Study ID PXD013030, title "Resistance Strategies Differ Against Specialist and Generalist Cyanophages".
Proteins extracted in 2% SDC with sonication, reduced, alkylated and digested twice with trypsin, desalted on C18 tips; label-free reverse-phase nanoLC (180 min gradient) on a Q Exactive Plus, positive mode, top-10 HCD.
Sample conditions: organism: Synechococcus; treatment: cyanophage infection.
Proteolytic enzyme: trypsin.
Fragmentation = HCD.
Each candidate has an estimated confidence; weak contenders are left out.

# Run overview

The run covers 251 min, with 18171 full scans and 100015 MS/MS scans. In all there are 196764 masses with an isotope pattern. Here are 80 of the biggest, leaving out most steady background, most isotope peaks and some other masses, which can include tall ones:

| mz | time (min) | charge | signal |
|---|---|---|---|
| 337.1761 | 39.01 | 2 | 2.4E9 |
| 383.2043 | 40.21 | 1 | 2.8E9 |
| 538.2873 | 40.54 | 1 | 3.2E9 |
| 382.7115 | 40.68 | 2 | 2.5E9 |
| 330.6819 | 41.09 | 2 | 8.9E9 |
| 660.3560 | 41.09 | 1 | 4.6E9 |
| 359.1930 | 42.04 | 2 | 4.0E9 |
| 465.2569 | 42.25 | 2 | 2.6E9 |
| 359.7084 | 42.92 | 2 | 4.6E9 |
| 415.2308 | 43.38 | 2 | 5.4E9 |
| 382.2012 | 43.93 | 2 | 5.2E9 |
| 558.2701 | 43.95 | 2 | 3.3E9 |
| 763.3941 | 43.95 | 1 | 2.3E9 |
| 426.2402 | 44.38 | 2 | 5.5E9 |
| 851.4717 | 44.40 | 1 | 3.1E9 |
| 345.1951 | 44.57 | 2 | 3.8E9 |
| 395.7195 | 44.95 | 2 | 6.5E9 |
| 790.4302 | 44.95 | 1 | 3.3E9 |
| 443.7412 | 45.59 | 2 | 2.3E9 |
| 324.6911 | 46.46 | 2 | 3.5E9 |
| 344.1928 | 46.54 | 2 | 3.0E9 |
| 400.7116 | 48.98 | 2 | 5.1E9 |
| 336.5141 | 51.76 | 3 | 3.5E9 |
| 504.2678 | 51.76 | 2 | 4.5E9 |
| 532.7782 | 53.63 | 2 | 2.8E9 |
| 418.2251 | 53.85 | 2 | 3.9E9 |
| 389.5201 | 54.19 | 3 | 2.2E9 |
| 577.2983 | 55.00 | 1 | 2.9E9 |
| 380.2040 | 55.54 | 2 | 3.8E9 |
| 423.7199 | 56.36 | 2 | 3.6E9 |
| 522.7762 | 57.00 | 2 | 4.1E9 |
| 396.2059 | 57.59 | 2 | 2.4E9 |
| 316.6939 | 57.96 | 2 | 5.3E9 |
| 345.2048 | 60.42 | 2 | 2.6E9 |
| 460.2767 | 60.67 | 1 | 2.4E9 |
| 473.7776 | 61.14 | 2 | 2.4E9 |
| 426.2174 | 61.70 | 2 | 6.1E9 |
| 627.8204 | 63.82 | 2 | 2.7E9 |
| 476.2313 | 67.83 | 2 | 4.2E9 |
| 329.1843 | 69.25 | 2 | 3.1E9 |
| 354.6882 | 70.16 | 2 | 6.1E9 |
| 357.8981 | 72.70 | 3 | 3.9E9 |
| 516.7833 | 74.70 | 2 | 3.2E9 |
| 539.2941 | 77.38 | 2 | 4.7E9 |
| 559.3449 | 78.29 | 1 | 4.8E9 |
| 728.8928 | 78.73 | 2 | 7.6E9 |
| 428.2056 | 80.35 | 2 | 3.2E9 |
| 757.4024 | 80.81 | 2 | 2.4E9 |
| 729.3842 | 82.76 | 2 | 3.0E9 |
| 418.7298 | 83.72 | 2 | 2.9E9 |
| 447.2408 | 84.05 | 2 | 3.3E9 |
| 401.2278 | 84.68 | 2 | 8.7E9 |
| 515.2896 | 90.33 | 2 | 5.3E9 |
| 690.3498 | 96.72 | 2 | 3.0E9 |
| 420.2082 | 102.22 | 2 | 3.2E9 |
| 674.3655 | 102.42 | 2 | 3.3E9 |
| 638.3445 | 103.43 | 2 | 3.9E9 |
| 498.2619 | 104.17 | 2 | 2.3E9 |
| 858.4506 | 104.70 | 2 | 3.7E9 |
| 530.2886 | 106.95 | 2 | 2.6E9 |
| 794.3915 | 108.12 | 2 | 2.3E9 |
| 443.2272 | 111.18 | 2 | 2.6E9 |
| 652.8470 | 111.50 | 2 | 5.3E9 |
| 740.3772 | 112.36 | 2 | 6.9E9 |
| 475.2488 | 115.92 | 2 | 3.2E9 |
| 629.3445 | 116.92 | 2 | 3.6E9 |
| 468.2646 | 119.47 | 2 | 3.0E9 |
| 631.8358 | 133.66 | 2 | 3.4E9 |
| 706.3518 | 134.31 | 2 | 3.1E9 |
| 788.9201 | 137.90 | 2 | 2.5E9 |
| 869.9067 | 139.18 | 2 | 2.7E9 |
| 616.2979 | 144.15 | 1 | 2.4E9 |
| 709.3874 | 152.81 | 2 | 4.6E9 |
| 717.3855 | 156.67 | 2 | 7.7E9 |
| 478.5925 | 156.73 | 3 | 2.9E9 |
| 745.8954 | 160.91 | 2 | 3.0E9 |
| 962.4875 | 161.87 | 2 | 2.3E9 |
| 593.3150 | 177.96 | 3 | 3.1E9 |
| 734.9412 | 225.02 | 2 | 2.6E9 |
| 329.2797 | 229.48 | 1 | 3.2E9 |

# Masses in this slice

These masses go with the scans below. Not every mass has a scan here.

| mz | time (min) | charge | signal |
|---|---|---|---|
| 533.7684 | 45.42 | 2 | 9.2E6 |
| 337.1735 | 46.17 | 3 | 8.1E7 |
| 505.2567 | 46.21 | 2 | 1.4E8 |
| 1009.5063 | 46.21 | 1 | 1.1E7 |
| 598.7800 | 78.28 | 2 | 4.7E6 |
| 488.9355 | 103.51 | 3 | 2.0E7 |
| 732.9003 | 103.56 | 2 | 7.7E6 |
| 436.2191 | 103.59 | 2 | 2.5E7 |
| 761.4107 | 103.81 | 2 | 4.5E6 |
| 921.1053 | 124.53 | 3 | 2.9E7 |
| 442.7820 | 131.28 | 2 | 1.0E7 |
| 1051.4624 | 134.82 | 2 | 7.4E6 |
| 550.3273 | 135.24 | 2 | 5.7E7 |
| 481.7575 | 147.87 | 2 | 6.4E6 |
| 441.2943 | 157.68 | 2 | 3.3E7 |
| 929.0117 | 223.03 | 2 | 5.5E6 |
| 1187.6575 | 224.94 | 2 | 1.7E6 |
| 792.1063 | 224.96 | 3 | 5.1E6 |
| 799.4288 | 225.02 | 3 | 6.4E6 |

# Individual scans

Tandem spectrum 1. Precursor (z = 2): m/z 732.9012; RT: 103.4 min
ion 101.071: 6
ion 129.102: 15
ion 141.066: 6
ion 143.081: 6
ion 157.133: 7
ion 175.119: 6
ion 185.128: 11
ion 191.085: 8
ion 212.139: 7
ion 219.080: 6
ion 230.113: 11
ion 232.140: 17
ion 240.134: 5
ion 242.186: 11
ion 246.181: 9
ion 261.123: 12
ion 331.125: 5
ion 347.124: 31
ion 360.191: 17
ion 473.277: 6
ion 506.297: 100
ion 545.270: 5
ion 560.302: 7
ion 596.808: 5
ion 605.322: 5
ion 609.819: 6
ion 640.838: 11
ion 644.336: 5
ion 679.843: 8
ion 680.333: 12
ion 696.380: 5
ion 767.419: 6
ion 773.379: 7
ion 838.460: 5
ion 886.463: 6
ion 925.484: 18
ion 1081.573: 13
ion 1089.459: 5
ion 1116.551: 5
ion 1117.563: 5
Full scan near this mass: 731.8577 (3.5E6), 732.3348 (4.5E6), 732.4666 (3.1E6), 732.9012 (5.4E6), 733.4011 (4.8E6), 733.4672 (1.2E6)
Likeliest peptide: ALAQGVSAAHIVDGR
Confidence: confident
Fragment ions:
101.071  imm. Q
157.133  a(2)
175.119  y(1)
185.128  b(2)
230.113  internal SAA
232.140  y(2)
596.808  y(12)-NH3++
605.322  y(12)++
640.838  y(13)++
696.380  y(6)
767.419  y(7)
838.460  y(8)
925.484  y(9)
1081.573  y(11)

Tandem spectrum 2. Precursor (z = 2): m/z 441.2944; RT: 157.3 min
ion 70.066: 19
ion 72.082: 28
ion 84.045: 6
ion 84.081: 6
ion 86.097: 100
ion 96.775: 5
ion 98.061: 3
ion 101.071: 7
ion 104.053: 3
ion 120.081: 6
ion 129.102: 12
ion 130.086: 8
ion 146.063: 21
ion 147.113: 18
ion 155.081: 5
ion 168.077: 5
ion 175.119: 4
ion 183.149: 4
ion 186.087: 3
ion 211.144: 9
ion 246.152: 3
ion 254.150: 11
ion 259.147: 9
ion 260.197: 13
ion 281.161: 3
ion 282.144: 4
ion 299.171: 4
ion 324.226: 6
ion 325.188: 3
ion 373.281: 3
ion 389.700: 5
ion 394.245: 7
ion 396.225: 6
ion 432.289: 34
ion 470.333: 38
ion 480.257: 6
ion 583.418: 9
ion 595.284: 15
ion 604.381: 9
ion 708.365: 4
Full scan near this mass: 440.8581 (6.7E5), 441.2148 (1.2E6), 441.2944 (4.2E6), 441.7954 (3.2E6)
Likeliest peptide: QGILPLLK
Confidence: confident
Fragment ions:
70.066  imm. P
84.045  imm. Q-NH3
84.081  imm. K-NH3
86.097  imm. L/I
101.071  a(1)
129.102  y(1)-H2O
130.086  y(1)-NH3
147.113  y(1)
168.077  b(2)-H2O
183.149  internal LP-CO
186.087  b(2)
211.144  internal LP
260.197  y(2)
281.161  b(3)-H2O
282.144  b(3)-NH3
299.171  b(3)
324.226  internal ILP
373.281  y(3)
394.245  b(4)-H2O
432.289  p-H2O++
470.333  y(4)
583.418  y(5)
604.381  b(6)-H2O

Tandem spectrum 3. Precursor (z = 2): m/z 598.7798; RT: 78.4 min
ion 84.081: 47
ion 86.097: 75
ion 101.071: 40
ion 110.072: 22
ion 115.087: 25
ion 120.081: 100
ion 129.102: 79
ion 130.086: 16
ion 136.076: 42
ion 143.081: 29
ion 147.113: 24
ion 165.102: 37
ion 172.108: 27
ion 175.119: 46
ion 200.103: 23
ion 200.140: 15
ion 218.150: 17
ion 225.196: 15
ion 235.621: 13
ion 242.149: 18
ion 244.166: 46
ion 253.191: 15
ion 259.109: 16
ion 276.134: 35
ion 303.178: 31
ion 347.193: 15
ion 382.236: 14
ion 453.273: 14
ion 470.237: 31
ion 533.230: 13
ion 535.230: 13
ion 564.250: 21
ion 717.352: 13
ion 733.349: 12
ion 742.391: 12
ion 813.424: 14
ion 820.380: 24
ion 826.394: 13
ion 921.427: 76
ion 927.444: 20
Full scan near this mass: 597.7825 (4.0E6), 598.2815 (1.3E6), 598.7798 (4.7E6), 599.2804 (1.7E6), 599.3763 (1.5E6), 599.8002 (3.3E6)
Likeliest peptide: FQTSSIENDR
Confidence: confident
Fragment ions:
86.097  imm. L/I
101.071  imm. Q
120.081  imm. F
175.119  y(1)
259.109  b(2)-NH3
276.134  b(2)
533.230  y(4)
733.349  y(6)
820.380  y(7)
921.427  y(8)

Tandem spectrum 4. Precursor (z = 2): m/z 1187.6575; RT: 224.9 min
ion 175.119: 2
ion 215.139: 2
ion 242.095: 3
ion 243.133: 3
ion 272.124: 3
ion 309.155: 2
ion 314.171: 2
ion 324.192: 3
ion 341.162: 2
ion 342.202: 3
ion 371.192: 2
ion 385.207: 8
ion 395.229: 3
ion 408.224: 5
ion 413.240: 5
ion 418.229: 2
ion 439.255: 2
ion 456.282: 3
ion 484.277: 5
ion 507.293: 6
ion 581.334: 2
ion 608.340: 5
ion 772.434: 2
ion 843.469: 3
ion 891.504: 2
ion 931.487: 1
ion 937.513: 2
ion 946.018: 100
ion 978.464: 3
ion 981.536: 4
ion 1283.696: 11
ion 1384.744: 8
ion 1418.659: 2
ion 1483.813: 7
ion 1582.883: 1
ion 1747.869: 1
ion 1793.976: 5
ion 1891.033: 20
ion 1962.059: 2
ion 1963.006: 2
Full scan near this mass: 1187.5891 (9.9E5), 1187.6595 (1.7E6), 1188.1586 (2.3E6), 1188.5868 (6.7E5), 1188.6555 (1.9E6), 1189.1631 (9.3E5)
Likeliest peptide: ELVAAPPNVVTPAALAETAAELAR
Confidence: fairly confident
Fragment ions:
175.119  y(1)
215.139  a(2)
243.133  b(2)
272.124  internal AAE
309.155  internal PPN
314.171  internal LAE
324.192  b(3)-H2O
342.202  b(3)
385.207  internal ALAE
395.229  b(4)-H2O
408.224  internal PPNV
413.240  b(4)
456.282  a(5)
484.277  b(5)
507.293  internal PPNVV
581.334  b(6)
608.340  internal PPNVVT
931.487  y(9)
937.513  y(19)-NH3++
946.018  y(19)++
981.536  y(20)++
1283.696  y(13)
1384.744  y(14)
1483.813  y(15)
1582.883  y(16)
1793.976  y(18)
1891.033  y(19)
1962.059  y(20)

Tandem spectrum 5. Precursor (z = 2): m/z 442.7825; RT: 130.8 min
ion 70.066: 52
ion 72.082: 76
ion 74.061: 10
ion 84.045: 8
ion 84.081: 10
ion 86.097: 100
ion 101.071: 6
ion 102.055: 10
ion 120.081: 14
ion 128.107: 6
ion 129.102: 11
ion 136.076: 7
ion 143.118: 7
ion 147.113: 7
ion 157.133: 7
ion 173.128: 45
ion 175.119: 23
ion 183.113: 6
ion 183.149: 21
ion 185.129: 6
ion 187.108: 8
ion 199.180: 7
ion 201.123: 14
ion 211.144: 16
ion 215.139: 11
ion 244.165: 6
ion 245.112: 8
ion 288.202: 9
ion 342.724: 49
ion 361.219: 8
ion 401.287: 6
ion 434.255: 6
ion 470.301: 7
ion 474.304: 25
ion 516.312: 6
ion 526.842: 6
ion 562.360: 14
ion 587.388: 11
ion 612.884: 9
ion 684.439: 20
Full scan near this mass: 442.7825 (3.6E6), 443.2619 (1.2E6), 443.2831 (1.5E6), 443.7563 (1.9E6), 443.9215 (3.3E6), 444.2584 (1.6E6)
Likeliest peptide: SLPLLVSR
Confidence: confident
Fragment ions:
70.066  imm. P
72.082  imm. V
86.097  imm. L/I
173.128  a(2)
175.119  y(1)
183.113  b(2)-H2O
183.149  internal LP-CO
187.108  internal VS
201.123  b(2)
211.144  internal LP
342.724  y(6)++
361.219  y(3)
474.304  y(4)
587.388  y(5)
684.439  y(6)

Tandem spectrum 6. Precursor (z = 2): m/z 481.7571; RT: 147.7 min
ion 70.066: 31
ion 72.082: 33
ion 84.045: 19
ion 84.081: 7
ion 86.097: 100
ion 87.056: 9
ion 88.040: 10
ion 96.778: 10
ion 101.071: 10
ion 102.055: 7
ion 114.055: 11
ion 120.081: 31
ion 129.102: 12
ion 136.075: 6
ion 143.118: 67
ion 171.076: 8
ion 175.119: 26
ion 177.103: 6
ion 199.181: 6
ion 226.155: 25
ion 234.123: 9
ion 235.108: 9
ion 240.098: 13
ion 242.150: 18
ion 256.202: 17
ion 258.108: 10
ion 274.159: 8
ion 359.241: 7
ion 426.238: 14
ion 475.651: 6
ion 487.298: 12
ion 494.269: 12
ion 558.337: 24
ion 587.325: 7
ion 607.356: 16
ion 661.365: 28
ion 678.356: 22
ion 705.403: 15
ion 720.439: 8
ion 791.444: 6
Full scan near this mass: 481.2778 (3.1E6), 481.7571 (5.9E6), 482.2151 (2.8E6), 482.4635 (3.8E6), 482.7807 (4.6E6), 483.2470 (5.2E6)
Likeliest peptide: [+42.0106]-AGSFAQLAR
Confidence: confident
Fragment ions:
84.045  imm. Q-NH3
86.097  imm. L/I
101.071  imm. Q
114.055  b(1)
120.081  imm. F
171.076  b(2)
175.119  y(1)
240.098  b(3)-H2O
258.108  b(3)
359.241  y(3)
487.298  y(4)
558.337  y(5)
705.403  y(6)

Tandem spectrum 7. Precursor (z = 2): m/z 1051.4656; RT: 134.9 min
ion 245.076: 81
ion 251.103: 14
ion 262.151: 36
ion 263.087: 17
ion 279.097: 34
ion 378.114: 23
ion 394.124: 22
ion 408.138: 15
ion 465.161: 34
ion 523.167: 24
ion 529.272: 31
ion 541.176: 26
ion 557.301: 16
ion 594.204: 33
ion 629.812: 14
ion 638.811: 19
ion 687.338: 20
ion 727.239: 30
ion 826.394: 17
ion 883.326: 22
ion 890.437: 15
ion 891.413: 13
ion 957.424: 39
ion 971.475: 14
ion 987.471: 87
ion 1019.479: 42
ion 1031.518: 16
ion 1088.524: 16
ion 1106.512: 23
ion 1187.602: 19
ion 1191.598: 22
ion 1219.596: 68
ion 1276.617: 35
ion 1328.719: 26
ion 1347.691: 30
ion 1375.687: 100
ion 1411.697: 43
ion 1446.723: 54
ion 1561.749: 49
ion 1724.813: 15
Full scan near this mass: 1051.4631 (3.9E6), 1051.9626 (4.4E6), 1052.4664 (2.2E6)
Likeliest peptide: STPSRPTYESLGVADYDED
Confidence: confident
Fragment ions:
245.076  y(2)-H2O
251.103  internal DY-CO
263.087  y(2)
279.097  internal DY
378.114  y(3)
394.124  internal DYD
408.138  internal YDE
465.161  internal ADYD
523.167  y(4)-H2O
529.272  b(5)
541.176  y(4)
629.812  b(12)-H2O++
638.811  b(12)++
727.239  y(6)
883.326  y(8)
890.437  b(8)
957.424  y(17)++
1019.479  b(9)
1106.512  b(10)
1191.598  a(11)
1219.596  b(11)
1276.617  b(12)
1347.691  a(13)
1375.687  b(13)
1446.723  b(14)
1561.749  b(15)
1724.813  b(16)

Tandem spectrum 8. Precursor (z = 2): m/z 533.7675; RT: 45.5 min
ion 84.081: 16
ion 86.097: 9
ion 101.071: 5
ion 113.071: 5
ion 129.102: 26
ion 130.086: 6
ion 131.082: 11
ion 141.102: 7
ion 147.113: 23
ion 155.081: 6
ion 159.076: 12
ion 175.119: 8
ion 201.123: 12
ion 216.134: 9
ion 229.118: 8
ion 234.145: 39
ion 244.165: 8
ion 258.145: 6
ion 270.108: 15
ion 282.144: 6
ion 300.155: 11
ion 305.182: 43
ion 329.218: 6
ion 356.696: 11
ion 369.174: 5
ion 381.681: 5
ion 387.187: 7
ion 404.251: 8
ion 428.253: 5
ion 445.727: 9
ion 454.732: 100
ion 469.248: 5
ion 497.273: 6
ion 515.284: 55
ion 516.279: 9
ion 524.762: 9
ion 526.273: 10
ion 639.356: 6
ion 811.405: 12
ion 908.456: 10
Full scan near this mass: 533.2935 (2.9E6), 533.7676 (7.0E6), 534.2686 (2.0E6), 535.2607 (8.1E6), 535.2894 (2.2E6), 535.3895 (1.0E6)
Likeliest peptide: GTPGDLGAGH[+57.0215]K
Confidence: leaning
Fragment ions:
84.081  imm. K-NH3
86.097  imm. L/I
129.102  y(1)-H2O
130.086  y(1)-NH3
131.082  a(2)
147.113  y(1)
159.076  b(2)
270.108  internal PGD
445.727  y(9)-H2O++
454.732  y(9)++
469.248  y(4)
524.762  p-H2O++
526.273  y(5)
639.356  y(6)
811.405  y(8)
908.456  y(9)

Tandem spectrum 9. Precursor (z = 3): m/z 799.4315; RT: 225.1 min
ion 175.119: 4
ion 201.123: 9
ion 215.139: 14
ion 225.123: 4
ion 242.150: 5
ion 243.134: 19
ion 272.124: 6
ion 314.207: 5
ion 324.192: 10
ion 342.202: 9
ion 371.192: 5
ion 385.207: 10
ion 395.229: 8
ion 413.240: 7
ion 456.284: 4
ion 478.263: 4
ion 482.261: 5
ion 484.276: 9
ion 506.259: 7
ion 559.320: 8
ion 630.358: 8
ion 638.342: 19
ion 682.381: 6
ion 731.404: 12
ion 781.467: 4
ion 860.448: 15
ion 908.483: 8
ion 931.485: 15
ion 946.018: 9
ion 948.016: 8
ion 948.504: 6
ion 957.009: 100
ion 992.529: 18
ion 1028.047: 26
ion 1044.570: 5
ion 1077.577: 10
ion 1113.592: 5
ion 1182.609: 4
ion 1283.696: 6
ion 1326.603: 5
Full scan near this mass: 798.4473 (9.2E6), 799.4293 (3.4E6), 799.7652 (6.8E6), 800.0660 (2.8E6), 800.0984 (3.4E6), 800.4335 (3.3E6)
Likeliest peptide: not identified

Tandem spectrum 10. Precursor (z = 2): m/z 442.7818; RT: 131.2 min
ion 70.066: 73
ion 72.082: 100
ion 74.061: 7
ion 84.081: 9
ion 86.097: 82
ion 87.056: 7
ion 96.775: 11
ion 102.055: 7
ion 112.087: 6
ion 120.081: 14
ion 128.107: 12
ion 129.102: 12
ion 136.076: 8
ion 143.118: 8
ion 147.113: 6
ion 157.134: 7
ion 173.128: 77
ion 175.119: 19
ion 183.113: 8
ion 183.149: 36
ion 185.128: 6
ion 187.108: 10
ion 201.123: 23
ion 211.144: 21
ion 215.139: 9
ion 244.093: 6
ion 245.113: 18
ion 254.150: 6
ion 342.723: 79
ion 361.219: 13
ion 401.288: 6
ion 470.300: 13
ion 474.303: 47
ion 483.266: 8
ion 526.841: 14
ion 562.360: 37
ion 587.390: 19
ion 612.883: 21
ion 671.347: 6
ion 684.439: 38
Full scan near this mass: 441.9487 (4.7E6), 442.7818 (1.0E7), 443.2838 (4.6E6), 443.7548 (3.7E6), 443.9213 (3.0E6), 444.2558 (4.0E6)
The same precursor as scan 5 and at about the same time. Recurring here: that scan's b(2), y(1), y(3), y(4), y(5), y(6) and y(6)++.
Likeliest peptide: SLPLLVSR
Confidence: confident
Fragment ions:
70.066  imm. P
72.082  imm. V
86.097  imm. L/I
112.087  imm. R-NH3
173.128  a(2)
175.119  y(1)
183.113  b(2)-H2O
183.149  internal LP-CO
187.108  internal VS
201.123  b(2)
211.144  internal LP
342.723  y(6)++
361.219  y(3)
474.303  y(4)
587.390  y(5)
684.439  y(6)

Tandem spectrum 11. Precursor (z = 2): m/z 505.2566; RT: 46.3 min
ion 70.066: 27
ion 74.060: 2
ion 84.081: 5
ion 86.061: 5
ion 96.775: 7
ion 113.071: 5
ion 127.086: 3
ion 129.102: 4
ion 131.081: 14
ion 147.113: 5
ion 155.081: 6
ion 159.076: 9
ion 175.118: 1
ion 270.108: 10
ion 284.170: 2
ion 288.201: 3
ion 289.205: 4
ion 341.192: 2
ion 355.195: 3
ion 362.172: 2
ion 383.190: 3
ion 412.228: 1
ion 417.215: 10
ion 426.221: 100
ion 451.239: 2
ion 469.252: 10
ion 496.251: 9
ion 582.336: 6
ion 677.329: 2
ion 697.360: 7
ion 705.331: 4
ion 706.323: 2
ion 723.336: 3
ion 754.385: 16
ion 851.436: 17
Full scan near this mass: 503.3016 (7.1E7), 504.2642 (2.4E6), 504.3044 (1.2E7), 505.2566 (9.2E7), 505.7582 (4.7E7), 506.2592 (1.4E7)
Likeliest peptide: GTPGDLGAGHK
Confidence: confident
Fragment ions:
70.066  imm. P
74.060  imm. T
84.081  imm. K-NH3
127.086  internal PG-CO
129.102  y(1)-H2O
131.081  a(2)
147.113  y(1)
155.081  internal PG
159.076  b(2)
270.108  internal PGD
284.170  y(2)
341.192  y(3)
383.190  internal PGDL
412.228  y(4)
417.215  y(9)-H2O++
426.221  y(9)++
469.252  y(5)
496.251  p-H2O++
582.336  y(6)
697.360  y(7)
754.385  y(8)
851.436  y(9)

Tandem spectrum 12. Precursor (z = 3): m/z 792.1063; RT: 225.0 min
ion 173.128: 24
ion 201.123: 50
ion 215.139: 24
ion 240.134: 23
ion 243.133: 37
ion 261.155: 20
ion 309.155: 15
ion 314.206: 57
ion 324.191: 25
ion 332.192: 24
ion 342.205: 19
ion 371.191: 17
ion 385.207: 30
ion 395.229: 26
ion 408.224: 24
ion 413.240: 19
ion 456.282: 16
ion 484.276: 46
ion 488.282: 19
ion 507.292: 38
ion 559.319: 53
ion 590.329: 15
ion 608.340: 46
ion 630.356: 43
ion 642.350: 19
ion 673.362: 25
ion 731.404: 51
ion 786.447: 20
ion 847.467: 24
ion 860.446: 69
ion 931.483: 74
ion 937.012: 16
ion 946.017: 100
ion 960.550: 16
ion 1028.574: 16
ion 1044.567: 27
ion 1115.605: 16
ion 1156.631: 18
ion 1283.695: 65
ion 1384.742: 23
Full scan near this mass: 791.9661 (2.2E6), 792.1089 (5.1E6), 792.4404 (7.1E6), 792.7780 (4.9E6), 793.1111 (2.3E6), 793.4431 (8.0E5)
Same neutral mass as scan 4, in a different charge state and at about the same time. Recurring here: scan 4's b(2), b(3), b(4), b(5), y(9), y(13), y(14) and y(19)++.
Likeliest peptide: ELVAAPPNVVTPAALAETAAELAR
Confidence: confident
Fragment ions:
173.128  internal VT-CO
201.123  internal VT
215.139  a(2)
240.134  internal AAP
243.133  b(2)
309.155  internal PPN
314.206  a(3)
324.191  b(3)-H2O
342.205  b(3)
385.207  internal ALAE
395.229  b(4)-H2O
408.224  internal PPNV
413.240  b(4)
456.282  a(5)
484.276  b(5)
488.282  y(4)
507.292  internal PPNVV
559.319  y(5)
608.340  internal PPNVVT
630.356  y(6)
642.350  y(13)++
731.404  y(7)
860.446  y(8)
931.483  y(9)
937.012  y(19)-H2O++
946.017  y(19)++
1044.567  y(10)
1115.605  y(11)
1283.695  y(13)
1384.742  y(14)

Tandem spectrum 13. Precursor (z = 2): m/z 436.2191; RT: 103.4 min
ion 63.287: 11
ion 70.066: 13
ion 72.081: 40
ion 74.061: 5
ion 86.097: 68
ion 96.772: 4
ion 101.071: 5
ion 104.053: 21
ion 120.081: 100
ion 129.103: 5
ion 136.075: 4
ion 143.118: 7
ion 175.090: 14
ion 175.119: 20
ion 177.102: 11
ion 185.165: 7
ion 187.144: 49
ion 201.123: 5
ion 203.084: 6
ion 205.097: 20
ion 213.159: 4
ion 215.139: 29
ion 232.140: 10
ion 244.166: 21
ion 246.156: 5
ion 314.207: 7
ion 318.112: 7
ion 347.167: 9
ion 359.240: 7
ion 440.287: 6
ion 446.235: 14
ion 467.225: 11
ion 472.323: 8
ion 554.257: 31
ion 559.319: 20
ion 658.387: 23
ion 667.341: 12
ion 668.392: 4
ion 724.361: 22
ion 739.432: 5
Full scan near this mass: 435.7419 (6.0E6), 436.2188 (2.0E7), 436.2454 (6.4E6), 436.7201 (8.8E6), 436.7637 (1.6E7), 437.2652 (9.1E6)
Likeliest peptide: IGFSYER
Confidence: fairly confident
Fragment ions:
86.097  imm. L/I
120.081  imm. F
136.075  imm. Y
143.118  a(2)
175.119  y(1)
467.225  y(3)
554.257  y(4)

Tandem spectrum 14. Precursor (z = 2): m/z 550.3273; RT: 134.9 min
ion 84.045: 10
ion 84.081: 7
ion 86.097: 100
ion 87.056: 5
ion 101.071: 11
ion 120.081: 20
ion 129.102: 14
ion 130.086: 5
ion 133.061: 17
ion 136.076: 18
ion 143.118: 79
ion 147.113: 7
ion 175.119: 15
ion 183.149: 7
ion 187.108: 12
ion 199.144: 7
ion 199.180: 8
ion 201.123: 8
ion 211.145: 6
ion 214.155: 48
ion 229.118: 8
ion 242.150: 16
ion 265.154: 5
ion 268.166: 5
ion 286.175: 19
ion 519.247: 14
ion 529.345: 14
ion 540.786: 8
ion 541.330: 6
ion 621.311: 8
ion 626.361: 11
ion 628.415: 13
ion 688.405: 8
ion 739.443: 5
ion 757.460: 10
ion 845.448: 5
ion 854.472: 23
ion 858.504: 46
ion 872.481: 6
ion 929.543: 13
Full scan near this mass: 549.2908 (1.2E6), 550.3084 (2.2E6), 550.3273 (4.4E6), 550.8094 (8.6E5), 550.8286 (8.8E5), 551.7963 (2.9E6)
Likeliest peptide: [+57.0215]-LATEVAAVLR
Confidence: leaning
Fragment ions:
84.045  imm. E-H2O
86.097  imm. L/I
143.118  a(1)
175.119  y(1)
201.123  internal EV-CO
214.155  a(2)
229.118  internal EV
242.150  b(2)
529.345  y(5)
628.415  y(6)
739.443  y(7)-H2O
757.460  y(7)
858.504  y(8)
929.543  y(9)

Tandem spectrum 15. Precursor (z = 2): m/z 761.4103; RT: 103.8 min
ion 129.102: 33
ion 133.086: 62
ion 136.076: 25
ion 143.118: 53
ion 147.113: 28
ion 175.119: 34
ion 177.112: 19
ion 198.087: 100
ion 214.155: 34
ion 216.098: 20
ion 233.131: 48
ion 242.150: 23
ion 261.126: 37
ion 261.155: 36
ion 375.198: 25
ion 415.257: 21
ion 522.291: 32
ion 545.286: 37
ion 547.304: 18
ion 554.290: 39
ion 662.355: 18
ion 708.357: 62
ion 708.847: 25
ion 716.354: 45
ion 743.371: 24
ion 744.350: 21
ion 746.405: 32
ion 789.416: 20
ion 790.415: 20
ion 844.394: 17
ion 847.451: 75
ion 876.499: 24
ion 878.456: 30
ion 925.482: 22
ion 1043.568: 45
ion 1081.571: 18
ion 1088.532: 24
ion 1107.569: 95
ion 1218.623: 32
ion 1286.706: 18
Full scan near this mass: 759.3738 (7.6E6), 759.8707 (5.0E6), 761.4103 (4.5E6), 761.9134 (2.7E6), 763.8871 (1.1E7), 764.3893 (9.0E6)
Likeliest peptide: no confident match

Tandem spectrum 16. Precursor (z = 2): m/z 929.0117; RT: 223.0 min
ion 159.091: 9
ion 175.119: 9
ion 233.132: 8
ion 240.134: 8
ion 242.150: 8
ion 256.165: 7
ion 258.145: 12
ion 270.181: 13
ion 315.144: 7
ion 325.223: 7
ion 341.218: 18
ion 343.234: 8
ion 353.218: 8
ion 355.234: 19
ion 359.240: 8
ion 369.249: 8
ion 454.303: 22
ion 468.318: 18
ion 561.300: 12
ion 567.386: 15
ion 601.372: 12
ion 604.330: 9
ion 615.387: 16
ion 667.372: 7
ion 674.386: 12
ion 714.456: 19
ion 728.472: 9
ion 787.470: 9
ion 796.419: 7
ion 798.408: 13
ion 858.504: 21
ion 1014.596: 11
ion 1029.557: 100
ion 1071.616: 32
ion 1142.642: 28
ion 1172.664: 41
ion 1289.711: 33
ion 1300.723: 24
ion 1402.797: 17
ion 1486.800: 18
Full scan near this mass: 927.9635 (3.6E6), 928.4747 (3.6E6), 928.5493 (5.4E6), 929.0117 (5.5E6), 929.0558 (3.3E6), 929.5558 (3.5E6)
Likeliest peptide: LGSIWQTGGVALLSDAIR
Confidence: confident
Fragment ions:
159.091  imm. W
175.119  y(1)
240.134  b(3)-H2O
258.145  b(3)
341.218  internal GVAL
353.218  b(4)-H2O
359.240  y(3)
561.300  y(5)
674.386  y(6)
787.470  y(7)
858.504  y(8)
1014.596  y(10)
1071.616  y(11)
1172.664  y(12)
1300.723  y(13)
1486.800  y(14)

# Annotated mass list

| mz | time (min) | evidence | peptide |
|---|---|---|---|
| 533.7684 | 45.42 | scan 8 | GTPGDLGAGH[+57.0215]K (uncertain) |
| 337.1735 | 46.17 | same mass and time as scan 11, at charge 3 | GTPGDLGAGHK |
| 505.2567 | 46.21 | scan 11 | GTPGDLGAGHK |
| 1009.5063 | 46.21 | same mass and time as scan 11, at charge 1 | GTPGDLGAGHK |
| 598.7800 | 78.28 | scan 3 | FQTSSIENDR |
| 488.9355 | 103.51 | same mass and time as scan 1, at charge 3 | ALAQGVSAAHIVDGR |
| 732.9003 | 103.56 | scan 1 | ALAQGVSAAHIVDGR |
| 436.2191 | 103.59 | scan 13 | IGFSYER |
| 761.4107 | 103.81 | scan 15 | unknown |
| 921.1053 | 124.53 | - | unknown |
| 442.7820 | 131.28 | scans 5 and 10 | SLPLLVSR |
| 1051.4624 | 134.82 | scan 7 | STPSRPTYESLGVADYDED |
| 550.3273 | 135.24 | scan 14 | [+57.0215]-LATEVAAVLR (uncertain) |
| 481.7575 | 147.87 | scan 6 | [+42.0106]-AGSFAQLAR |
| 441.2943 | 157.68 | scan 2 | QGILPLLK |
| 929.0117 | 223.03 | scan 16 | LGSIWQTGGVALLSDAIR |
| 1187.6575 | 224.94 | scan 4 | ELVAAPPNVVTPAALAETAAELAR |
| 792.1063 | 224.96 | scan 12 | ELVAAPPNVVTPAALAETAAELAR |
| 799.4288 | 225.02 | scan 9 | unknown |